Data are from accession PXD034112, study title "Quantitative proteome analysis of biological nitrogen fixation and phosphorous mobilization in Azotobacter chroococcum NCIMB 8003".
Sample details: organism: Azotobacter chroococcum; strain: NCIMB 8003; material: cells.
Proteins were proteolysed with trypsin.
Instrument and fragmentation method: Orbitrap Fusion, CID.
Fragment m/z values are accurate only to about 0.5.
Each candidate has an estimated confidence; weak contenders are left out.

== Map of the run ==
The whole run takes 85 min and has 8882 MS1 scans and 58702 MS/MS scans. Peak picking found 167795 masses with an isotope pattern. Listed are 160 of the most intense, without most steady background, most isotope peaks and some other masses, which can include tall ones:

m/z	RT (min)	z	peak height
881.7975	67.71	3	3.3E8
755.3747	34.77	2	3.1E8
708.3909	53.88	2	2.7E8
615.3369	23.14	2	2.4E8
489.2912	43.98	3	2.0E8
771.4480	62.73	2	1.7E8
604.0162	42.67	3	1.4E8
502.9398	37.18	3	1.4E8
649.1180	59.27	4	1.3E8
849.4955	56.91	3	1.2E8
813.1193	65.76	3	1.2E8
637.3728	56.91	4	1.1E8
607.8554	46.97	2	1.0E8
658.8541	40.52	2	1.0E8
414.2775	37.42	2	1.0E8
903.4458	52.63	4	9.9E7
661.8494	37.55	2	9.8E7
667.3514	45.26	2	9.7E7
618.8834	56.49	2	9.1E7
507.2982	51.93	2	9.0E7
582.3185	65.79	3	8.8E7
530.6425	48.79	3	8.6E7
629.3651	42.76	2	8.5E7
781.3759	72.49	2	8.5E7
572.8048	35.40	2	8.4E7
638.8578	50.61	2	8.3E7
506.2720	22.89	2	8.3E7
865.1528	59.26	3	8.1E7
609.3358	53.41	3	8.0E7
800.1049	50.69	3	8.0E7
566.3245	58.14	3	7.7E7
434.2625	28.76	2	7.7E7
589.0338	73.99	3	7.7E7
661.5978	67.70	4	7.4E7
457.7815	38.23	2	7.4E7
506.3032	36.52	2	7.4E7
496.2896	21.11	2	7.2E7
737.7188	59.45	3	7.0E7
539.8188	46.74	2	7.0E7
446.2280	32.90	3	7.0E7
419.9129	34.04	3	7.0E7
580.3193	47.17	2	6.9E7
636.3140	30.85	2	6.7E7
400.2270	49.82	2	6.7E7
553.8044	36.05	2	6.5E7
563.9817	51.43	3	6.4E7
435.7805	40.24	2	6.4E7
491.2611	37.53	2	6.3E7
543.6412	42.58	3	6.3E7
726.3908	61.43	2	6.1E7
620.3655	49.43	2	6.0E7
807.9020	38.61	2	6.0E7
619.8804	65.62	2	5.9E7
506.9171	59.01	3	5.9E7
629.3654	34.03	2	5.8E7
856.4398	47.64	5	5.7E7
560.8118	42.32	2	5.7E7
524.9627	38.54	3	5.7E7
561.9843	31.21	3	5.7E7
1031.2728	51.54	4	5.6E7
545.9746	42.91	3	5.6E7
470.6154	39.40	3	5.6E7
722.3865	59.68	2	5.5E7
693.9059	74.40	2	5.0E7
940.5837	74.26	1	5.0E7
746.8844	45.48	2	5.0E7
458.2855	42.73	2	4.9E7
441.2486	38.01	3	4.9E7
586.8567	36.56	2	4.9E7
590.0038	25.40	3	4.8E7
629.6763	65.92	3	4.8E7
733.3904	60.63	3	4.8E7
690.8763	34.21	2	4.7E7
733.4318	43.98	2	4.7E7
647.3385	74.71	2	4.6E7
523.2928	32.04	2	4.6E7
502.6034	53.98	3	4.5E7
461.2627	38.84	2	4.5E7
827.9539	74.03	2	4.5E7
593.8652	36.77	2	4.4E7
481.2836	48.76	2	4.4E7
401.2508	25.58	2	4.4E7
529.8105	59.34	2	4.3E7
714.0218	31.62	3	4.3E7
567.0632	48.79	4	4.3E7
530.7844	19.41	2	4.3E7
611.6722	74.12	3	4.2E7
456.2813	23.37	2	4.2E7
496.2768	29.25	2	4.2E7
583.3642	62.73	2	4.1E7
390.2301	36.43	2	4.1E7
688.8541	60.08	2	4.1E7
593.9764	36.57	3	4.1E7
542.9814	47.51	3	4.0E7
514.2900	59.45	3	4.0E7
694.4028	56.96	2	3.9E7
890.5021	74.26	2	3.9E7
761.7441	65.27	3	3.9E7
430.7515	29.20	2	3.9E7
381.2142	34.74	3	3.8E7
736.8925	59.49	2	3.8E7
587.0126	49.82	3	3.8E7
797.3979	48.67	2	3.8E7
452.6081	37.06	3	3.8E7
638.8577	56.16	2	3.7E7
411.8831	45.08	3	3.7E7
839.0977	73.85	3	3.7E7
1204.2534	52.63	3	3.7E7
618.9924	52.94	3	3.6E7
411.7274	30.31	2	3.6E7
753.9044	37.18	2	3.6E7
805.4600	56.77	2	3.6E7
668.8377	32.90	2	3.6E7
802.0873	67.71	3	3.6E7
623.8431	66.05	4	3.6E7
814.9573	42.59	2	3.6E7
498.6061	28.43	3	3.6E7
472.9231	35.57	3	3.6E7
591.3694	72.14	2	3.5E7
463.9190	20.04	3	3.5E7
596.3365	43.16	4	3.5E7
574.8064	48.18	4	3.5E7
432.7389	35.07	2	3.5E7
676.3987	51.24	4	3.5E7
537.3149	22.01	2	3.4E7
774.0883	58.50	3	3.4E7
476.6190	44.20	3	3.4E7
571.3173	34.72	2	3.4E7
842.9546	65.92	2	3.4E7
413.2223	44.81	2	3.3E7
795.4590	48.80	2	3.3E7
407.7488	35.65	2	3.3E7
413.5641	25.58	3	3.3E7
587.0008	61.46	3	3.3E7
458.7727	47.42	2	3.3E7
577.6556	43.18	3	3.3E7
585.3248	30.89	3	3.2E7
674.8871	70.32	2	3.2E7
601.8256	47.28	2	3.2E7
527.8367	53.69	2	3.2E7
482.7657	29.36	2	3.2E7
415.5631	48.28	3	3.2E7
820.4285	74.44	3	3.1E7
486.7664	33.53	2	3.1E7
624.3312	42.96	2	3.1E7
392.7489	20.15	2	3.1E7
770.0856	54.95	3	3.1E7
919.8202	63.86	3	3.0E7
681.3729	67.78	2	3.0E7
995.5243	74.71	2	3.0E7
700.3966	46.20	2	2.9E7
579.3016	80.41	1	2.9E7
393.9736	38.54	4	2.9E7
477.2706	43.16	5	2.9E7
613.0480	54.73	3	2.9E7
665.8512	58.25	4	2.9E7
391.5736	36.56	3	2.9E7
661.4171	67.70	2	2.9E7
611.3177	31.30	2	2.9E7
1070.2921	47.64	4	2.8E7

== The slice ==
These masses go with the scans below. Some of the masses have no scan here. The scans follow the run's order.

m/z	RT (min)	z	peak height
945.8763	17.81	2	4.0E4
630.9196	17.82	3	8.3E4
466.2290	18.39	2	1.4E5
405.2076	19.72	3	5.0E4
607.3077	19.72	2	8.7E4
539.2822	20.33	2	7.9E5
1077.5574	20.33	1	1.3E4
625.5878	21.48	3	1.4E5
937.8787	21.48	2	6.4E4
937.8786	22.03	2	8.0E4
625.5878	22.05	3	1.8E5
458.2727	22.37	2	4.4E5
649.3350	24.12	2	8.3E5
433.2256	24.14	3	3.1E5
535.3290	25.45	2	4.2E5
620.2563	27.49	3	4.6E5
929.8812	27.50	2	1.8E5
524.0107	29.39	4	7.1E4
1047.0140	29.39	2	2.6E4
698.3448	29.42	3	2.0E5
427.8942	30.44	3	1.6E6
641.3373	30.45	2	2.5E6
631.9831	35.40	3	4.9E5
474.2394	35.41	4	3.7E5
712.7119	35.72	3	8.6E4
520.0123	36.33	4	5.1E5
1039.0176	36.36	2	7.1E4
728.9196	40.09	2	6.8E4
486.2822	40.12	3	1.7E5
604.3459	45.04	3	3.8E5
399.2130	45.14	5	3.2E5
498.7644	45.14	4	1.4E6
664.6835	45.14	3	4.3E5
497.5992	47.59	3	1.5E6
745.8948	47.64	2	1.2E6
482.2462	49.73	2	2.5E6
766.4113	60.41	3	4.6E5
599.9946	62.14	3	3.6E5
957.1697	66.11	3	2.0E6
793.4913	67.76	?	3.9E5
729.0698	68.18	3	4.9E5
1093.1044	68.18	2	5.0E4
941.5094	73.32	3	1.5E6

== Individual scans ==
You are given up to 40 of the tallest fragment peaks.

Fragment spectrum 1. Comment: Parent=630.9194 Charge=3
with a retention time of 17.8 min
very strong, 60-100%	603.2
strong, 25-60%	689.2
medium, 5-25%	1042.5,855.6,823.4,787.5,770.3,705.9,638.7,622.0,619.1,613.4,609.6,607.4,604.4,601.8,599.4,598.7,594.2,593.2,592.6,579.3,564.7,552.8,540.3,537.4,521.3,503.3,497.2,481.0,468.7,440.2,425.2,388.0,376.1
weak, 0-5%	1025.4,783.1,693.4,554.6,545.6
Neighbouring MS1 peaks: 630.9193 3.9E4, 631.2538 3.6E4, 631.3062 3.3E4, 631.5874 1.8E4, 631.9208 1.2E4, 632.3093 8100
Shortlist:
1. SC(cam)REGVC(cam)GSDGM(ox)NM(ox)NGK [good]
Matched peaks: 579.3: y5 | 1042.5: y10 | 601.8: y11^2 | 689.2: b6 | 425.2: b7^2 | 497.2: b9^2 | 787.5: b14^2 | 1025.4: y10-NH3 | 376.1: a3

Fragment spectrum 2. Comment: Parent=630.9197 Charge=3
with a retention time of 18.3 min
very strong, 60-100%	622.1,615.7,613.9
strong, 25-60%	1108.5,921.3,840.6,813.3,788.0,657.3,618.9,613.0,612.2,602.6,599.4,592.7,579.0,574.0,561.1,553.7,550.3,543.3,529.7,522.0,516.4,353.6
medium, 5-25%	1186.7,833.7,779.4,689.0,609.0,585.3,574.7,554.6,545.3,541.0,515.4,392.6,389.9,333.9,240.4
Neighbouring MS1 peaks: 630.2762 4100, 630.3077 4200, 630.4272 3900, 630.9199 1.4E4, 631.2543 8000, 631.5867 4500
Shortlist:
1. SC(cam)REGVC(cam)GSDGM(ox)NM(ox)NGK [good]
Matched peaks: 579.0: y5 | 392.6: y7^2 | 522.0: y10^2 | 1108.5: b10

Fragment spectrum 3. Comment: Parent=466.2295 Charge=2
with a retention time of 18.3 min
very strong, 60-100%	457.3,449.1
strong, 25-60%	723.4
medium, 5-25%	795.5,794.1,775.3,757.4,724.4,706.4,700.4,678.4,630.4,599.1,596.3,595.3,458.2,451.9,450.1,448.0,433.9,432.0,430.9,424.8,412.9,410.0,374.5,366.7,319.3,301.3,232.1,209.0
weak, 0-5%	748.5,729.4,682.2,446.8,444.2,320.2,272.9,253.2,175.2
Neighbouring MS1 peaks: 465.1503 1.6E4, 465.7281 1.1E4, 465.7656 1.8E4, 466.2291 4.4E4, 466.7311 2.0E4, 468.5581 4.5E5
Shortlist:
1. HAQFSEGR [firm]
Matched peaks: 175.2: y1 | 232.1: y2 | 448.0: y4 | 595.3: y5 | 723.4: y6 | 794.1: y7 | 209.0: b2 | 700.4: b6 | 757.4: b7 | 706.4: y6-NH3 | 319.3: b3-H2O | 682.2: b6-H2O | 457.3: precursor-H2O^2 | 596.3: y5 13C | 724.4: y6 13C

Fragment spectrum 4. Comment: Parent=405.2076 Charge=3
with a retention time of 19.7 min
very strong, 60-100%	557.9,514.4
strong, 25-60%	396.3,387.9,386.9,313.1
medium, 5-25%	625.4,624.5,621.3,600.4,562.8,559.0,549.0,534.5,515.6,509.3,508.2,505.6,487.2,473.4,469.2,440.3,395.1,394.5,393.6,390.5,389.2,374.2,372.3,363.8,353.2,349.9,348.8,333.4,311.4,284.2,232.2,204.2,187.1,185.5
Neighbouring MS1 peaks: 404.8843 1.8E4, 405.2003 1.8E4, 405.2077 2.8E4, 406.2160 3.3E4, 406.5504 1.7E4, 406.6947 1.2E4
Shortlist:
1. VSGNEHLSTGGR [firm]
Matched peaks: 232.2: y2 | 390.5: y4 | 514.4: y10^2 | 557.9: y11^2 | 187.1: b2 | 487.2: b5 | 624.5: b6 | 313.1: b6^2

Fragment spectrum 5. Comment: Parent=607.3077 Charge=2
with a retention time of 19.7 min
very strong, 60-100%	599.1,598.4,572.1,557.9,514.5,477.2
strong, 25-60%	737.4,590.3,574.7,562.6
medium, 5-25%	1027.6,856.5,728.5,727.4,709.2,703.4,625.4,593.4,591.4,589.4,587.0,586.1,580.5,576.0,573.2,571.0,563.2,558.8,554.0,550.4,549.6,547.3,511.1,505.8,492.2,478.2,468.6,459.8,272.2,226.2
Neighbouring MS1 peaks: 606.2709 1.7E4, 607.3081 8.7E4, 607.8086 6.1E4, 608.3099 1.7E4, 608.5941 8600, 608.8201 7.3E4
Shortlist:
1. VSGNEHLSTGGR [firm]
Matched peaks: 477.2: y5 | 590.3: y6 | 727.4: y7 | 856.5: y8 | 1027.6: y10 | 514.5: y10^2 | 557.9: y11^2 | 737.4: b7 | 272.2: y3-NH3 | 226.2: b3-H2O | 598.4: precursor-H2O^2 | 478.2: y5 13C | 591.4: y6 13C

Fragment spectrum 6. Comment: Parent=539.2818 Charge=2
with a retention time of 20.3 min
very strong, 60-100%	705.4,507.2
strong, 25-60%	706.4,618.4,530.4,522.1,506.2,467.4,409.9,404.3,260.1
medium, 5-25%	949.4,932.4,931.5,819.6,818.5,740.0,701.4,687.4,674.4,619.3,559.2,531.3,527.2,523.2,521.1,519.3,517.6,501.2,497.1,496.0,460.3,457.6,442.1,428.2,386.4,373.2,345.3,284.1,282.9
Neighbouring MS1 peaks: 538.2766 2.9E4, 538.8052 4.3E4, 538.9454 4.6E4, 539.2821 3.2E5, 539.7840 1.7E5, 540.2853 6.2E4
Shortlist:
1. SGDLSVDKEK [firm]
Matched peaks: 404.3: y3 | 519.3: y4 | 618.4: y5 | 705.4: y6 | 818.5: y7 | 409.9: y7^2 | 467.4: y8^2 | 496.0: y9^2 | 260.1: b3 | 373.2: b4 | 460.3: b5 | 559.2: b6 | 674.4: b7 | 931.5: b9 | 501.2: y4-H2O | 687.4: y6-H2O | 442.1: b5-H2O | 345.3: a4 | 530.4: precursor-H2O^2 | 619.3: y5 13C | 706.4: y6 13C | 819.6: y7 13C | 932.4: b9 13C

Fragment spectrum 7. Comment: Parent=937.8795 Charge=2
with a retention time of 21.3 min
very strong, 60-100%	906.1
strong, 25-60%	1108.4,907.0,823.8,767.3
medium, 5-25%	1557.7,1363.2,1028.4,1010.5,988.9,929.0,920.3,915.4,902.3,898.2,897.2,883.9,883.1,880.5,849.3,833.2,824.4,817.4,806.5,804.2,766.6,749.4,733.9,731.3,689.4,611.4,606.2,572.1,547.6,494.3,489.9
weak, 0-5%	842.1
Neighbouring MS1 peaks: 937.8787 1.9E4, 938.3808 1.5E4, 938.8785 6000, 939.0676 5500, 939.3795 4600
Shortlist:
1. SC(cam)REGVC(cam)GSDGM(ox)NMNGK [tentative]
2. SC(cam)REGVC(cam)GSDGMNM(ox)NGK [speculative]
Same sequence; the site is what is uncertain.
Matched peaks (first sequence): 767.3: y7 | 689.4: b6 | 849.3: b7 | 906.1: b8 | 1108.4: b10 | 1557.7: b14 | 749.4: y7-H2O | 572.1: b5-H2O | 929.0: precursor-H2O^2 | 907.0: b8 13C

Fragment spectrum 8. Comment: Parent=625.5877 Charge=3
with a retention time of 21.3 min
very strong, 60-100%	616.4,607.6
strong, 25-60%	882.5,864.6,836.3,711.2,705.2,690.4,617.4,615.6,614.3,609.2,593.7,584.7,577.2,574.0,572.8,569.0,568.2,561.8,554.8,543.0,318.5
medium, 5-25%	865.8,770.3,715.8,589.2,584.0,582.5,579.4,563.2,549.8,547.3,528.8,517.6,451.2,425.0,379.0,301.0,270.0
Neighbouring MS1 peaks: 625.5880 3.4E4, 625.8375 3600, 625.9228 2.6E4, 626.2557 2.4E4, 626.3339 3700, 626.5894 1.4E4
Shortlist:
1. SC(cam)REGVC(cam)GSDGM(ox)NMNGK [fair]
2. SC(cam)REGVC(cam)GSDGMNM(ox)NGK [speculative]
Same sequence; the site is what is uncertain.
Matched peaks (first sequence): 563.2: y5 | 882.5: y8 | 593.7: y11^2 | 554.8: b10^2 | 836.3: b15^2 | 770.3: b14-H2O^2

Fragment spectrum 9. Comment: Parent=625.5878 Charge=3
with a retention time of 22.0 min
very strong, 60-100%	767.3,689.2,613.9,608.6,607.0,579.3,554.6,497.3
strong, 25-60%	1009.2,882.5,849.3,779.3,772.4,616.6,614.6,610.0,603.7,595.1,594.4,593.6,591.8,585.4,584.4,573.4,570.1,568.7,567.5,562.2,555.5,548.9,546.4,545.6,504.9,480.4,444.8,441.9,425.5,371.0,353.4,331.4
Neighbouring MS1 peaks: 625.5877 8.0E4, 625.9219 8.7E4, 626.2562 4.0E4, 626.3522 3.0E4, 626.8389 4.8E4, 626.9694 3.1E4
Against scan 1, the neutral mass is about 15.99 Da lighter. Recurring here: scan 1's b6, b9^2 and y5. Shifted by that mass, divided by the ion's charge: scan 1's b14^2 to 779.3.
Shortlist:
1. SC(cam)REGVC(cam)GSDGMNM(ox)NGK [good]
Matched peaks: 579.3: y5 | 767.3: y7 | 441.9: y8^2 | 689.2: b6 | 849.3: b7 | 497.3: b9^2 | 554.6: b10^2 | 779.3: b14^2 | 444.8: b8-H2O^2 | 545.6: b10-H2O^2

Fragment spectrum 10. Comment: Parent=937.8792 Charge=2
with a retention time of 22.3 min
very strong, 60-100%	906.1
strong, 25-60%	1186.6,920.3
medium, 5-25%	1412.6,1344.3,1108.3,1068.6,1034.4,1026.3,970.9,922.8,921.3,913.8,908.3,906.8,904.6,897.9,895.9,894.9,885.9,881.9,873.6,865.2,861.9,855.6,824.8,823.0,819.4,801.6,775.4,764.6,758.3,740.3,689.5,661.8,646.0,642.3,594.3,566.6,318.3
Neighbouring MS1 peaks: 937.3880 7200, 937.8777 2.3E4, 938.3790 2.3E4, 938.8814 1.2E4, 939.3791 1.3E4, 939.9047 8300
Shortlist:
1. SC(cam)REGVC(cam)GSDGM(ox)NMNGK [tentative]
2. SC(cam)REGVC(cam)GSDGMNM(ox)NGK [speculative]
Same sequence; the site is what is uncertain.
Matched peaks (first sequence): 318.3: y3 | 1026.3: y10 | 1186.6: y11 | 689.5: b6 | 906.1: b8 | 1108.3: b10 | 865.2: y8-NH3

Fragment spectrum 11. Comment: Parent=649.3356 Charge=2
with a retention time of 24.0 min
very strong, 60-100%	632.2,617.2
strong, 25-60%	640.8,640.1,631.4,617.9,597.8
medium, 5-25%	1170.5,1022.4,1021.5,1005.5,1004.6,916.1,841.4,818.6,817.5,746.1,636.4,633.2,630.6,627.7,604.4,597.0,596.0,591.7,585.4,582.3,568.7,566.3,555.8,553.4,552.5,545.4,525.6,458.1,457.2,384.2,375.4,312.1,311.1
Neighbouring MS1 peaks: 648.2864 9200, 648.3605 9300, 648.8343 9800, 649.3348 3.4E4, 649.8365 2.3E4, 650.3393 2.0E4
Shortlist:
1. KGPVVASSDYM(ox)K [firm]
Matched peaks: 457.2: y3 | 746.1: y6 | 817.5: y7 | 585.4: y11^2 | 552.5: b6 | 841.4: b9 | 1004.6: b10 | 640.1: precursor-H2O^2

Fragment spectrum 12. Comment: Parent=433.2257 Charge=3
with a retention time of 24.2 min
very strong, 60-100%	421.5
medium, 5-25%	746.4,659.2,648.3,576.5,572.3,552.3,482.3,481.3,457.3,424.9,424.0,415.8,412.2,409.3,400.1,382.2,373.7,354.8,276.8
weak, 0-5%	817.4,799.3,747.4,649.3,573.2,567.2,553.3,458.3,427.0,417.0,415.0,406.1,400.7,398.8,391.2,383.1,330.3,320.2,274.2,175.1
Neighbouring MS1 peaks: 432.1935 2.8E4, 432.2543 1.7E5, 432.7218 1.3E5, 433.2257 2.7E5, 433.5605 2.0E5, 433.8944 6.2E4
Same neutral mass as scan 11, at another charge and at about the same time. Recurring here: that scan's b6, y3, y6 and y7.
Shortlist:
1. KGPVVASSDYM(ox)K [firm]
Matched peaks: 457.3: y3 | 572.3: y4 | 659.2: y5 | 330.3: y5^2 | 746.4: y6 | 373.7: y6^2 | 817.4: y7 | 409.3: y7^2 | 382.2: b4 | 481.3: b5 | 552.3: b6 | 276.8: b6^2 | 320.2: b7^2 | 421.5: b9^2 | 354.8: b8-H2O^2 | 576.5: b11^2 or y11-H2O^2 | 383.1: b4 13C | 458.3: y3 13C | 482.3: b5 13C | 553.3: b6 13C | 573.2: y4 13C | 747.4: y6 13C

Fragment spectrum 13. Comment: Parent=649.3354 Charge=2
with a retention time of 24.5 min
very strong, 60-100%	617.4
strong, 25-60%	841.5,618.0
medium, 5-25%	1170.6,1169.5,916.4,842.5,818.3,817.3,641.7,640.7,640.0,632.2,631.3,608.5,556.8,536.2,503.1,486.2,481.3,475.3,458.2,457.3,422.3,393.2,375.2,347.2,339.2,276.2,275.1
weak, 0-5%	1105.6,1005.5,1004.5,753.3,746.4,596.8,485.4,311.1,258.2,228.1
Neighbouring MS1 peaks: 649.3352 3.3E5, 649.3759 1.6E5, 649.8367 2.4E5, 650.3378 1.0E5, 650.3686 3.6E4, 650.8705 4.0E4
Same precursor as scan 11. Shared peaks include scan 11's b9, b10, y3, y6 and y7.
Shortlist:
1. KGPVVASSDYM(ox)K [firm]
Matched peaks: 457.3: y3 | 746.4: y6 | 817.3: y7 | 916.4: y8 | 556.8: y10^2 | 1169.5: y11 | 481.3: b5 | 841.5: b9 | 1004.5: b10 | 276.2: y2-H2O | 458.2: y3 13C | 818.3: y7 13C | 842.5: b9 13C | 1170.6: y11 13C

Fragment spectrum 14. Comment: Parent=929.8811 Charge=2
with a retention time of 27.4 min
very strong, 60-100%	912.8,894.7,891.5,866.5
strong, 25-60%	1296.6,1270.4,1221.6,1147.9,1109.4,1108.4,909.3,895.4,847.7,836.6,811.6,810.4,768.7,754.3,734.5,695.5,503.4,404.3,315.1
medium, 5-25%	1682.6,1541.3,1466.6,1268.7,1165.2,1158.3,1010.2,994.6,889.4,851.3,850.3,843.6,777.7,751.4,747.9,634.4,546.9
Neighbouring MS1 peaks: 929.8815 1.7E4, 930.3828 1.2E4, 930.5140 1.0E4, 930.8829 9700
Shortlist:
1. SC(cam)REGVC(cam)GSDGMNMNGK [good]
Matched peaks: 751.4: y7 | 866.5: y8 | 1010.2: y10 | 404.3: b3 | 1108.4: b10 | 1296.6: b12 | 889.4: b8-NH3

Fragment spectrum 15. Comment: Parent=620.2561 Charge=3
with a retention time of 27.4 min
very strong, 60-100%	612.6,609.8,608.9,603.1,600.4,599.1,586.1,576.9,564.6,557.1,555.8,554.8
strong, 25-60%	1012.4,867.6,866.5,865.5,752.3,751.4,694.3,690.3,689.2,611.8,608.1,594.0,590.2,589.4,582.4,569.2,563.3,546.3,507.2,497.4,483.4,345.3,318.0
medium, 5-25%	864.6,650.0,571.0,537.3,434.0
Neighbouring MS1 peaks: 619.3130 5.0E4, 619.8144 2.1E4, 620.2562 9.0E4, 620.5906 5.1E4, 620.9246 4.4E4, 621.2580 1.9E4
Against scan 9, the neutral mass is about 16.00 Da lighter. Recurring here: scan 9's b6, b9^2 and b10^2. Moved by the same mass, divided by the ion's charge: scan 9's y5 to 563.3, y7 to 751.4, y8^2 to 434.0.
Shortlist:
1. SC(cam)REGVC(cam)GSDGMNMNGK [good]
Matched peaks: 318.0: y3 | 563.3: y5 | 694.3: y6 | 751.4: y7 | 866.5: y8 | 434.0: y8^2 | 586.1: y11^2 | 689.2: b6 | 345.3: b6^2 | 497.4: b9^2 | 554.8: b10^2 | 752.3: y7 13C | 867.6: y8 13C

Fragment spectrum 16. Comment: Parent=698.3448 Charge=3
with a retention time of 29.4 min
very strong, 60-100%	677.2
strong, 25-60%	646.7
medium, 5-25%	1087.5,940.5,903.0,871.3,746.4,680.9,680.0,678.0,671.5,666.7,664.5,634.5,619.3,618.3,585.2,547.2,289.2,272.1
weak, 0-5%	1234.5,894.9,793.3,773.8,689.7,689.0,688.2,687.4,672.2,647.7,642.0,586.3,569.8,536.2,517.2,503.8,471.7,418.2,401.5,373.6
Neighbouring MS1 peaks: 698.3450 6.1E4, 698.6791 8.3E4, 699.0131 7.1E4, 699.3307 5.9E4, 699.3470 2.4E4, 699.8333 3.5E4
Shortlist:
1. RDEAITGQSEM(ox)LKAEENR [good]
2. REEAVTGQSEM(ox)LKAEENR [speculative]
More than one peptide fits the precursor and some of the fragments.
Matched peaks (first sequence): 289.2: y2 | 418.2: y3 | 547.2: y4 | 618.3: y5 | 746.4: y6 | 646.7: y17^3 | 585.2: b5 | 871.3: b8 | 1087.5: b10 | 1234.5: b11 | 773.8: b14^2 | 666.7: y11-H2O^2 | 940.5: b9-H2O | 586.3: b5 13C | 619.3: y5 13C

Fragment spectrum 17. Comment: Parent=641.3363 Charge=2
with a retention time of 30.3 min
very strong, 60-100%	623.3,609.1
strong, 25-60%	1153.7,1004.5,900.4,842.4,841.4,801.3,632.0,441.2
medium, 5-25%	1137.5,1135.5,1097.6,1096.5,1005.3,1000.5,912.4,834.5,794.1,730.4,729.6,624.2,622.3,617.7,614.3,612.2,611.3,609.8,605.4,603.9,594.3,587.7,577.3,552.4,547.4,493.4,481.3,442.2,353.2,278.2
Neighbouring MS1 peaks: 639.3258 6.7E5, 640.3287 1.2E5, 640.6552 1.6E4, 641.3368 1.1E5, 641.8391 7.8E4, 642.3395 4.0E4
Relative to scan 12, the neutral mass is about 16.00 Da lighter. The peaks in common include that scan's b5 and b6. Shifted by that mass: scan 12's y3 to 441.2, y6 to 730.4, y7 to 801.3.
Shortlist:
1. KGPVVASSDYMK [firm]
Matched peaks: 278.2: y2 | 441.2: y3 | 730.4: y6 | 801.3: y7 | 900.4: y8 | 1096.5: y10 | 1153.7: y11 | 577.3: y11^2 | 481.3: b5 | 552.4: b6 | 841.4: b9 | 1004.5: b10 | 1135.5: b11 | 622.3: b7-NH3 | 632.0: precursor-H2O^2 | 442.2: y3 13C | 842.4: b9 13C | 1005.3: b10 13C | 1097.6: y10 13C

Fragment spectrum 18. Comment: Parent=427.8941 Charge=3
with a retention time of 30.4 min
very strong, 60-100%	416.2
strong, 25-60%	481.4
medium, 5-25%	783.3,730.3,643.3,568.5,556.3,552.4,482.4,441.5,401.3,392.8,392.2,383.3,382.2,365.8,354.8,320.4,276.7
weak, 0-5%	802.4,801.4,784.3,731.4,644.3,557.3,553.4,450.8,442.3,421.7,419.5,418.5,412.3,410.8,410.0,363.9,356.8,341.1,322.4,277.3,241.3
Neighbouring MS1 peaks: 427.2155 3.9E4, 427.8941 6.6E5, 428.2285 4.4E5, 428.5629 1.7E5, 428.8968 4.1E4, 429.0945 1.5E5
Same neutral mass as scan 17, in a different charge state and at about the same time. Recurring here: that scan's b5, b6, y6 and y7.
Shortlist:
1. KGPVVASSDYMK [firm]
Matched peaks: 556.3: y4 | 643.3: y5 | 730.3: y6 | 365.8: y6^2 | 801.4: y7 | 401.3: y7^2 | 382.2: b4 | 481.4: b5 | 241.3: b5^2 | 552.4: b6 | 276.7: b6^2 | 320.4: b7^2 | 392.2: y7-H2O^2 | 354.8: b8-H2O^2 | 412.3: b9-H2O^2 | 568.5: b11^2 or y11-H2O^2 | 383.3: b4 13C | 482.4: b5 13C | 553.4: b6 13C | 557.3: y4 13C | 644.3: y5 13C | 731.4: y6 13C | 802.4: y7 13C

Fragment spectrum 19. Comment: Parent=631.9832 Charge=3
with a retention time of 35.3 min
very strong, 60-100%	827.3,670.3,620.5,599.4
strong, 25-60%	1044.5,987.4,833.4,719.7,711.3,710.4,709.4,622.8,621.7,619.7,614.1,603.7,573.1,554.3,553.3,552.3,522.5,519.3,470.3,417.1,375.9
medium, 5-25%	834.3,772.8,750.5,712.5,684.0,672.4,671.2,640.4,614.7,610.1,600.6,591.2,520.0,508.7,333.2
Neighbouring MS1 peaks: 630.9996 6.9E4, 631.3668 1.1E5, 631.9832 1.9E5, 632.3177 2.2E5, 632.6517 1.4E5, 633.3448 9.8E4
Shortlist:
1. QLSKAEAEGFYAEHSAR [firm]
Matched peaks: 333.2: y3 | 470.3: y4 | 599.4: y5 | 670.3: y6 | 833.4: y7 | 519.3: y9^2 | 619.7: y11^2 | 684.0: y12^2 | 719.7: y13^2 | 827.3: y15^2 | 640.4: b6-NH3 | 710.4: b7-H2O or y13-H2O^2 | 772.8: b14-H2O^2 or b14-NH3^2 | 600.6: y5 13C | 671.2: y6 13C | 834.3: y7 13C

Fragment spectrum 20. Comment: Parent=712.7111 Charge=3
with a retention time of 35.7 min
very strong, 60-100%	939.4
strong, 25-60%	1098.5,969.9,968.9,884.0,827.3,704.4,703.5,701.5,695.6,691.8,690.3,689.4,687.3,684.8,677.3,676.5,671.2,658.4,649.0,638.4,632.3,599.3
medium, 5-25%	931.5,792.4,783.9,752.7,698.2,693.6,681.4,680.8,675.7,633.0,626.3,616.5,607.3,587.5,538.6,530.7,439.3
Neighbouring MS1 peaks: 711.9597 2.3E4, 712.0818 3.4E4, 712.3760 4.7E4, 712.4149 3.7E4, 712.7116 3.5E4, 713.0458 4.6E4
Shortlist: unidentified

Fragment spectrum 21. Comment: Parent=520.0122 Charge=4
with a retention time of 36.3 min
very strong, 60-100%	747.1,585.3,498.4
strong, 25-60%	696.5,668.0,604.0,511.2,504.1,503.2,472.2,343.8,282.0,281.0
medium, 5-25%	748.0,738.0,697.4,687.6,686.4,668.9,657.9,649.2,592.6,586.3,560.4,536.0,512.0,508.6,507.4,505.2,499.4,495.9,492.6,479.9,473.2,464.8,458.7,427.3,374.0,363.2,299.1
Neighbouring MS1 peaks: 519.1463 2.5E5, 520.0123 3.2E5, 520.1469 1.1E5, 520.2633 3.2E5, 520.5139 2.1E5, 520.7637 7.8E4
Shortlist:
1. RDEAITGQSEMLKAEENR [firm]
Matched peaks: 495.9: y8^2 | 560.4: y9^2 | 604.0: y10^2 | 668.0: y11^2 | 696.5: y12^2 | 464.8: y12^3 | 747.1: y13^2 | 498.4: y13^3 | 472.2: b4 | 585.3: b5 | 686.4: b6 | 343.8: b6^2 | 479.9: b9^2 | 511.2: b14^3 | 374.0: y9^3 or y6^2 | 473.2: b4 13C | 586.3: b5 13C

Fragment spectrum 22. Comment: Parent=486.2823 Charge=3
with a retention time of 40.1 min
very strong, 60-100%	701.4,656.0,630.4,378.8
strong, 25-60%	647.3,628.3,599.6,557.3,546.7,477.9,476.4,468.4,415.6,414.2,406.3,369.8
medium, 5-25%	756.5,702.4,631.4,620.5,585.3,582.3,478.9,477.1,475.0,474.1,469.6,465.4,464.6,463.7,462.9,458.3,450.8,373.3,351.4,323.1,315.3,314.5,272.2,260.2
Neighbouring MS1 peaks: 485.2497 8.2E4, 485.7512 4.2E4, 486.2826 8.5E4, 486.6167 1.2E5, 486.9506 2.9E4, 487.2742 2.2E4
Shortlist:
1. LRESAAQAEQLLK [firm]
Matched peaks: 260.2: y2 | 373.3: y3 | 630.4: y5 | 701.4: y6 | 351.4: y6^2 | 415.6: y7^2 | 450.8: y8^2 | 557.3: b5 | 628.3: b6 | 756.5: b7 | 378.8: b7^2 | 414.2: b8^2 | 599.6: b11^2 | 656.0: b12^2 | 458.3: a4 | 631.4: y5 13C | 702.4: y6 13C

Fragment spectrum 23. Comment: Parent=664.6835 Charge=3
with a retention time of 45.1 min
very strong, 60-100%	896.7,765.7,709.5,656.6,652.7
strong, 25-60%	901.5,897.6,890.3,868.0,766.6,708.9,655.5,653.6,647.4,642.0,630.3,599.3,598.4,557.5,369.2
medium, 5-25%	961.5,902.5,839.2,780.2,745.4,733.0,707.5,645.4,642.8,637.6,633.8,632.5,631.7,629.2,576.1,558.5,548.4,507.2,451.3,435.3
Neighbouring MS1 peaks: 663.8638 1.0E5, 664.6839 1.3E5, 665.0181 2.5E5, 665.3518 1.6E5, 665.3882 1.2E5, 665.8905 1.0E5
Shortlist:
1. VTDFIAGHLHPEYLHSR [good]
Matched peaks: 901.5: y7 | 451.3: y7^2 | 708.9: y12^2 | 765.7: y13^2 | 839.2: y14^2 | 896.7: y15^2 | 598.4: y15^3 | 647.4: b6 | 576.1: b5 or y9^2 | 902.5: y7 13C

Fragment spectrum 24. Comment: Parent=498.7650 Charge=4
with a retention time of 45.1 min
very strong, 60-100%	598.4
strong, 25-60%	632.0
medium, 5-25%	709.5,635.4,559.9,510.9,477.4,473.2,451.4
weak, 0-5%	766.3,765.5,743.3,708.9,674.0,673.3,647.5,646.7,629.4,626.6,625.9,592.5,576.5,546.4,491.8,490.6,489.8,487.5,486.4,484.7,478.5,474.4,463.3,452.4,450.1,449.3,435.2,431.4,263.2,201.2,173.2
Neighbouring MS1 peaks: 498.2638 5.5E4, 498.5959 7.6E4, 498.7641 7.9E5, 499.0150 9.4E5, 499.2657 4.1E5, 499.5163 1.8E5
Same neutral mass as scan 23, at another charge and at about the same time. Recurring here: that scan's y7^2, y12^2 and y15^3.
Shortlist:
1. VTDFIAGHLHPEYLHSR [firm]
Matched peaks: 451.4: y7^2 | 673.3: y11^2 | 708.9: y12^2 | 473.2: y12^3 | 559.9: y14^3 | 598.4: y15^3 | 632.0: y16^3 | 201.2: b2 | 463.3: b4

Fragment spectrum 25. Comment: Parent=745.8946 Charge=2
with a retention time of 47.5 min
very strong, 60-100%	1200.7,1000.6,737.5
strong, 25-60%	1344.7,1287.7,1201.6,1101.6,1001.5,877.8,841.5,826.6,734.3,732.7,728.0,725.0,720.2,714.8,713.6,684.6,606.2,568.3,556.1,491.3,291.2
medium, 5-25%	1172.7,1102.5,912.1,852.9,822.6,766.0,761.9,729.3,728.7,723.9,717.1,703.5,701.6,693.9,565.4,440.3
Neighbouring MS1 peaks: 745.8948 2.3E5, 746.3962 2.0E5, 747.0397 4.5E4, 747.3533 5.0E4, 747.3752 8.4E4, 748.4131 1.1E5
Shortlist:
1. RGLIQGMEDTVSGK [firm]
Matched peaks: 291.2: y3 | 491.3: y5 | 606.2: y6 | 440.3: b4 | 568.3: b5 | 1000.6: b9 | 1101.6: b10 | 1200.7: b11 | 1287.7: b12 | 1344.7: b13 | 1102.5: b10 13C | 1201.6: b11 13C

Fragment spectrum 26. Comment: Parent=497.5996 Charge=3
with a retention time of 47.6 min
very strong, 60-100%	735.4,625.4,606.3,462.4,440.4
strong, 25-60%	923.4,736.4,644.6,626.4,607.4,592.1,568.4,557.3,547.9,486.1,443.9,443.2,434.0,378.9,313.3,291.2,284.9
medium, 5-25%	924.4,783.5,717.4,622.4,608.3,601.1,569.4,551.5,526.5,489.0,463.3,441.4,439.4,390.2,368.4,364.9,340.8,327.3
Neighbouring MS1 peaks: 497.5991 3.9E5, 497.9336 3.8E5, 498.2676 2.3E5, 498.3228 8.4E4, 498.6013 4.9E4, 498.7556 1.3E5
Same neutral mass as scan 25, in a different charge state and at about the same time. Shared peaks include scan 25's b4, b5, y3 and y6.
Shortlist:
1. RGLIQGMEDTVSGK [firm]
Matched peaks: 291.2: y3 | 390.2: y4 | 606.3: y6 | 735.4: y7 | 368.4: y7^2 | 434.0: y8^2 | 923.4: y9 | 462.4: y9^2 | 526.5: y10^2 | 327.3: b3 | 440.4: b4 | 568.4: b5 | 284.9: b5^2 | 625.4: b6 | 313.3: b6^2 | 378.9: b7^2 | 443.2: b8^2 | 551.5: b10^2 | 601.1: b11^2 | 644.6: b12^2 | 717.4: y7-H2O | 441.4: b4 13C | 569.4: b5 13C | 626.4: b6 13C | 736.4: y7 13C | 924.4: y9 13C

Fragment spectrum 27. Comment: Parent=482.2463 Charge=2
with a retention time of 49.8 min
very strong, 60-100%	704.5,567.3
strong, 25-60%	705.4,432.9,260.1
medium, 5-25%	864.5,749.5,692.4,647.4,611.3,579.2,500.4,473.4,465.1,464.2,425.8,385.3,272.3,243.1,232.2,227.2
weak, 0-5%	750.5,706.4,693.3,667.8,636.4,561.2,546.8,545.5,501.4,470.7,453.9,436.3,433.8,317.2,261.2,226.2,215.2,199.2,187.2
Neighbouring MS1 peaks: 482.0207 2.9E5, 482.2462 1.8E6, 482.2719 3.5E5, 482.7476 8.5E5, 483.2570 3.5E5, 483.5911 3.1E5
Shortlist: unassigned

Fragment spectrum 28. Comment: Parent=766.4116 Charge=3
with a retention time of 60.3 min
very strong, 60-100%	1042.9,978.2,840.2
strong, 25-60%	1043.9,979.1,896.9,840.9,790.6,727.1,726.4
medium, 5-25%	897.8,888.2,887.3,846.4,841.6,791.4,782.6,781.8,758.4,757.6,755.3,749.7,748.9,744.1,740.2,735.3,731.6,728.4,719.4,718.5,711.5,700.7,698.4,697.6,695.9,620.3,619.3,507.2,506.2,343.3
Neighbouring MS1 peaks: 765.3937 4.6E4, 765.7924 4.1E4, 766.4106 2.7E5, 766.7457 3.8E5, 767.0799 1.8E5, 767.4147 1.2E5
Shortlist:
1. NVEYIVQGNQVLLIDEHTGR [fair]
2. NVEYIVQNGQVILIDEHTGR [speculative]
More than one peptide fits the precursor and some of the fragments.
Matched peaks (first sequence): 726.4: y13^2 | 790.6: y14^2 | 840.2: y15^2 | 896.9: y16^2 | 978.2: y17^2 | 1042.9: y18^2 | 728.4: y19^3 | 343.3: b3 | 506.2: b4 | 619.3: b5 | 718.5: b6 | 846.4: b7 | 507.2: b4 13C | 620.3: b5 13C | 719.4: b6 13C

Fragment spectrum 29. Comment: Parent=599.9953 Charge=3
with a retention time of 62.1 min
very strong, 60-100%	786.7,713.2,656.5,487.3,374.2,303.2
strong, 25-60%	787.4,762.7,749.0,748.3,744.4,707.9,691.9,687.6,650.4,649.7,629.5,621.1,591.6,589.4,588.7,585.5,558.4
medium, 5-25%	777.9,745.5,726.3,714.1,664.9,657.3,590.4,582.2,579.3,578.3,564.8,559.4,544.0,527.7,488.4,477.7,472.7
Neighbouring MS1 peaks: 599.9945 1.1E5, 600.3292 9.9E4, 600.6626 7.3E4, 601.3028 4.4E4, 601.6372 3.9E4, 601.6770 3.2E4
Shortlist:
1. ILDQEIRDADAALAGAR [firm]
Matched peaks: 303.2: y3 | 374.2: y4 | 487.3: y5 | 558.4: y6 | 744.4: y8 | 544.0: y11^2 | 664.9: y13^2 | 786.7: y15^2 | 527.7: b9^2 | 585.5: b10^2 | 621.1: b11^2 | 656.5: b12^2 | 713.2: b13^2 | 748.3: b14^2 | 582.2: b5-NH3 | 488.4: y5 13C | 559.4: y6 13C

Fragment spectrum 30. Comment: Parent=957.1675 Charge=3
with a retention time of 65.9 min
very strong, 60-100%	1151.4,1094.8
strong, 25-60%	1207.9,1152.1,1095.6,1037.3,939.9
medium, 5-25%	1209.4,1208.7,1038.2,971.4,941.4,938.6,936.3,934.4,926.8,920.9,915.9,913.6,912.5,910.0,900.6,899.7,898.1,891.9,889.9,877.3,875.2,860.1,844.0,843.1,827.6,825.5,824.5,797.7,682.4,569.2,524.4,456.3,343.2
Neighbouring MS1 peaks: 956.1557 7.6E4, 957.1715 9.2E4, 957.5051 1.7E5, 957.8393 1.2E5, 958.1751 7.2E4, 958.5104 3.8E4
Shortlist:
1. DINLILDPQTYQQAAQASQRPQQSR [good]
Matched peaks: 899.7: y7 | 1037.3: y18^2 | 1094.8: y19^2 | 1151.4: y20^2 | 1207.9: y21^2 | 343.2: b3 | 456.3: b4 | 569.2: b5 | 682.4: b6 | 843.1: b15^2 | 898.1: b16-H2O^2

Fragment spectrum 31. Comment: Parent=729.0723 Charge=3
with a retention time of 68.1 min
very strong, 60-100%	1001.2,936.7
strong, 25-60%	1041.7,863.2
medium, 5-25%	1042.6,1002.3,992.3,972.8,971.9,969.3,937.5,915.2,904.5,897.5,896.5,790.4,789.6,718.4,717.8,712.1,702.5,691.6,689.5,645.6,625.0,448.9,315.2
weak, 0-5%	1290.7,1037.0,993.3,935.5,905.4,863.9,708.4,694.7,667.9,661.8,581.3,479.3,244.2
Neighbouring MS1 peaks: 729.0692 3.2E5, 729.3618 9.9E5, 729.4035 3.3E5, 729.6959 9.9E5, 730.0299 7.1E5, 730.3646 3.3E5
Shortlist:
1. IAPEHLELSVAEPQQWLPK [good]
Matched peaks: 244.2: y2 | 896.5: y7 | 448.9: y7^2 | 1001.2: y17^2 | 667.9: y17^3 | 1037.0: y18^2 | 691.6: y18^3 | 790.4: b7 | 645.6: b12^2 | 915.2: b16^2 | 971.9: b17^2 | 689.5: y12-H2O^2 | 992.3: y17-H2O^2 | 897.5: y7 13C

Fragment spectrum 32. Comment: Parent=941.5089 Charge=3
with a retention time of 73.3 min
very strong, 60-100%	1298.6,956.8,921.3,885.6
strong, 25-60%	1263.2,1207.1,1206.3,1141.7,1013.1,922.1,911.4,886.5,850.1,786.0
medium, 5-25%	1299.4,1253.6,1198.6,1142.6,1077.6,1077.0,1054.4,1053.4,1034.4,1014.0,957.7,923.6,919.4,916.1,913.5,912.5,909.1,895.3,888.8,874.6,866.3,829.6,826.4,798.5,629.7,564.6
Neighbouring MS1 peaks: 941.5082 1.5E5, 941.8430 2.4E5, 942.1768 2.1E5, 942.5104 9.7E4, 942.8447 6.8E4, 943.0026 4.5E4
Shortlist:
1. VQALEEQLAAAQDQSLRAAAELQNVR [firm]
Matched peaks: 829.6: y7 | 564.6: y10^2 | 786.0: y14^2 | 850.1: y15^2 | 885.6: y16^2 | 921.3: y17^2 | 956.8: y18^2 | 1013.1: y19^2 | 1077.0: y20^2 | 1141.7: y21^2 | 1206.3: y22^2 | 1298.6: y24^2 | 798.5: b7 | 911.4: b8 | 1053.4: b10 | 912.5: b8 13C

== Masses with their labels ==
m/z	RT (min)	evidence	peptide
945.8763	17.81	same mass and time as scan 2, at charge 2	SC(cam)REGVC(cam)GSDGM(ox)NM(ox)NGK
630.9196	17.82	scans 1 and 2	SC(cam)REGVC(cam)GSDGM(ox)NM(ox)NGK
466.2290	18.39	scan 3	HAQFSEGR
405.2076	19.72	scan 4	VSGNEHLSTGGR
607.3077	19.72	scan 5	VSGNEHLSTGGR
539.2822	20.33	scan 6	SGDLSVDKEK
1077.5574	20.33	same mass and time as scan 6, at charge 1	SGDLSVDKEK
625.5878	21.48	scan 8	SC(cam)REGVC(cam)GSDGM(ox)NMNGK (site uncertain)
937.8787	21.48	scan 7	SC(cam)REGVC(cam)GSDGM(ox)NMNGK (site uncertain)
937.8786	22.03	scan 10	SC(cam)REGVC(cam)GSDGM(ox)NMNGK (site uncertain)
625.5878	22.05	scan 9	SC(cam)REGVC(cam)GSDGMNM(ox)NGK
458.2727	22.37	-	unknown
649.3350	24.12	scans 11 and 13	KGPVVASSDYM(ox)K
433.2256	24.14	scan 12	KGPVVASSDYM(ox)K
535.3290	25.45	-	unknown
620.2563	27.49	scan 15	SC(cam)REGVC(cam)GSDGMNMNGK
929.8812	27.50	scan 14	SC(cam)REGVC(cam)GSDGMNMNGK
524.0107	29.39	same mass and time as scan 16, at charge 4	RDEAITGQSEM(ox)LKAEENR
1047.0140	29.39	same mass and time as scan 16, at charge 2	RDEAITGQSEM(ox)LKAEENR
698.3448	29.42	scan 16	RDEAITGQSEM(ox)LKAEENR
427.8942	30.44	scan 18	KGPVVASSDYMK
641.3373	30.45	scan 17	KGPVVASSDYMK
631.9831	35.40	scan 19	QLSKAEAEGFYAEHSAR
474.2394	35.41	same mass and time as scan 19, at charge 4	QLSKAEAEGFYAEHSAR
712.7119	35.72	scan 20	unknown
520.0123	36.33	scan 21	RDEAITGQSEMLKAEENR
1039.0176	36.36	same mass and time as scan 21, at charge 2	RDEAITGQSEMLKAEENR
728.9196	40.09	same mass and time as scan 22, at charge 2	LRESAAQAEQLLK
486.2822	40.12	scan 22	LRESAAQAEQLLK
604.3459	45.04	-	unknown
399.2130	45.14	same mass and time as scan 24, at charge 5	VTDFIAGHLHPEYLHSR
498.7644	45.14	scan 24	VTDFIAGHLHPEYLHSR
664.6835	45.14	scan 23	VTDFIAGHLHPEYLHSR
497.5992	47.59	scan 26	RGLIQGMEDTVSGK
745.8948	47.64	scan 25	RGLIQGMEDTVSGK
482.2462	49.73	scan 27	unknown
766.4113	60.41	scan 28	NVEYIVQGNQVLLIDEHTGR (uncertain)
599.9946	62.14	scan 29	ILDQEIRDADAALAGAR
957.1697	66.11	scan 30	DINLILDPQTYQQAAQASQRPQQSR
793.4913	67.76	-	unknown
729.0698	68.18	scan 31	IAPEHLELSVAEPQQWLPK
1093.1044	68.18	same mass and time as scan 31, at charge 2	IAPEHLELSVAEPQQWLPK
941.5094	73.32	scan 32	VQALEEQLAAAQDQSLRAAAELQNVR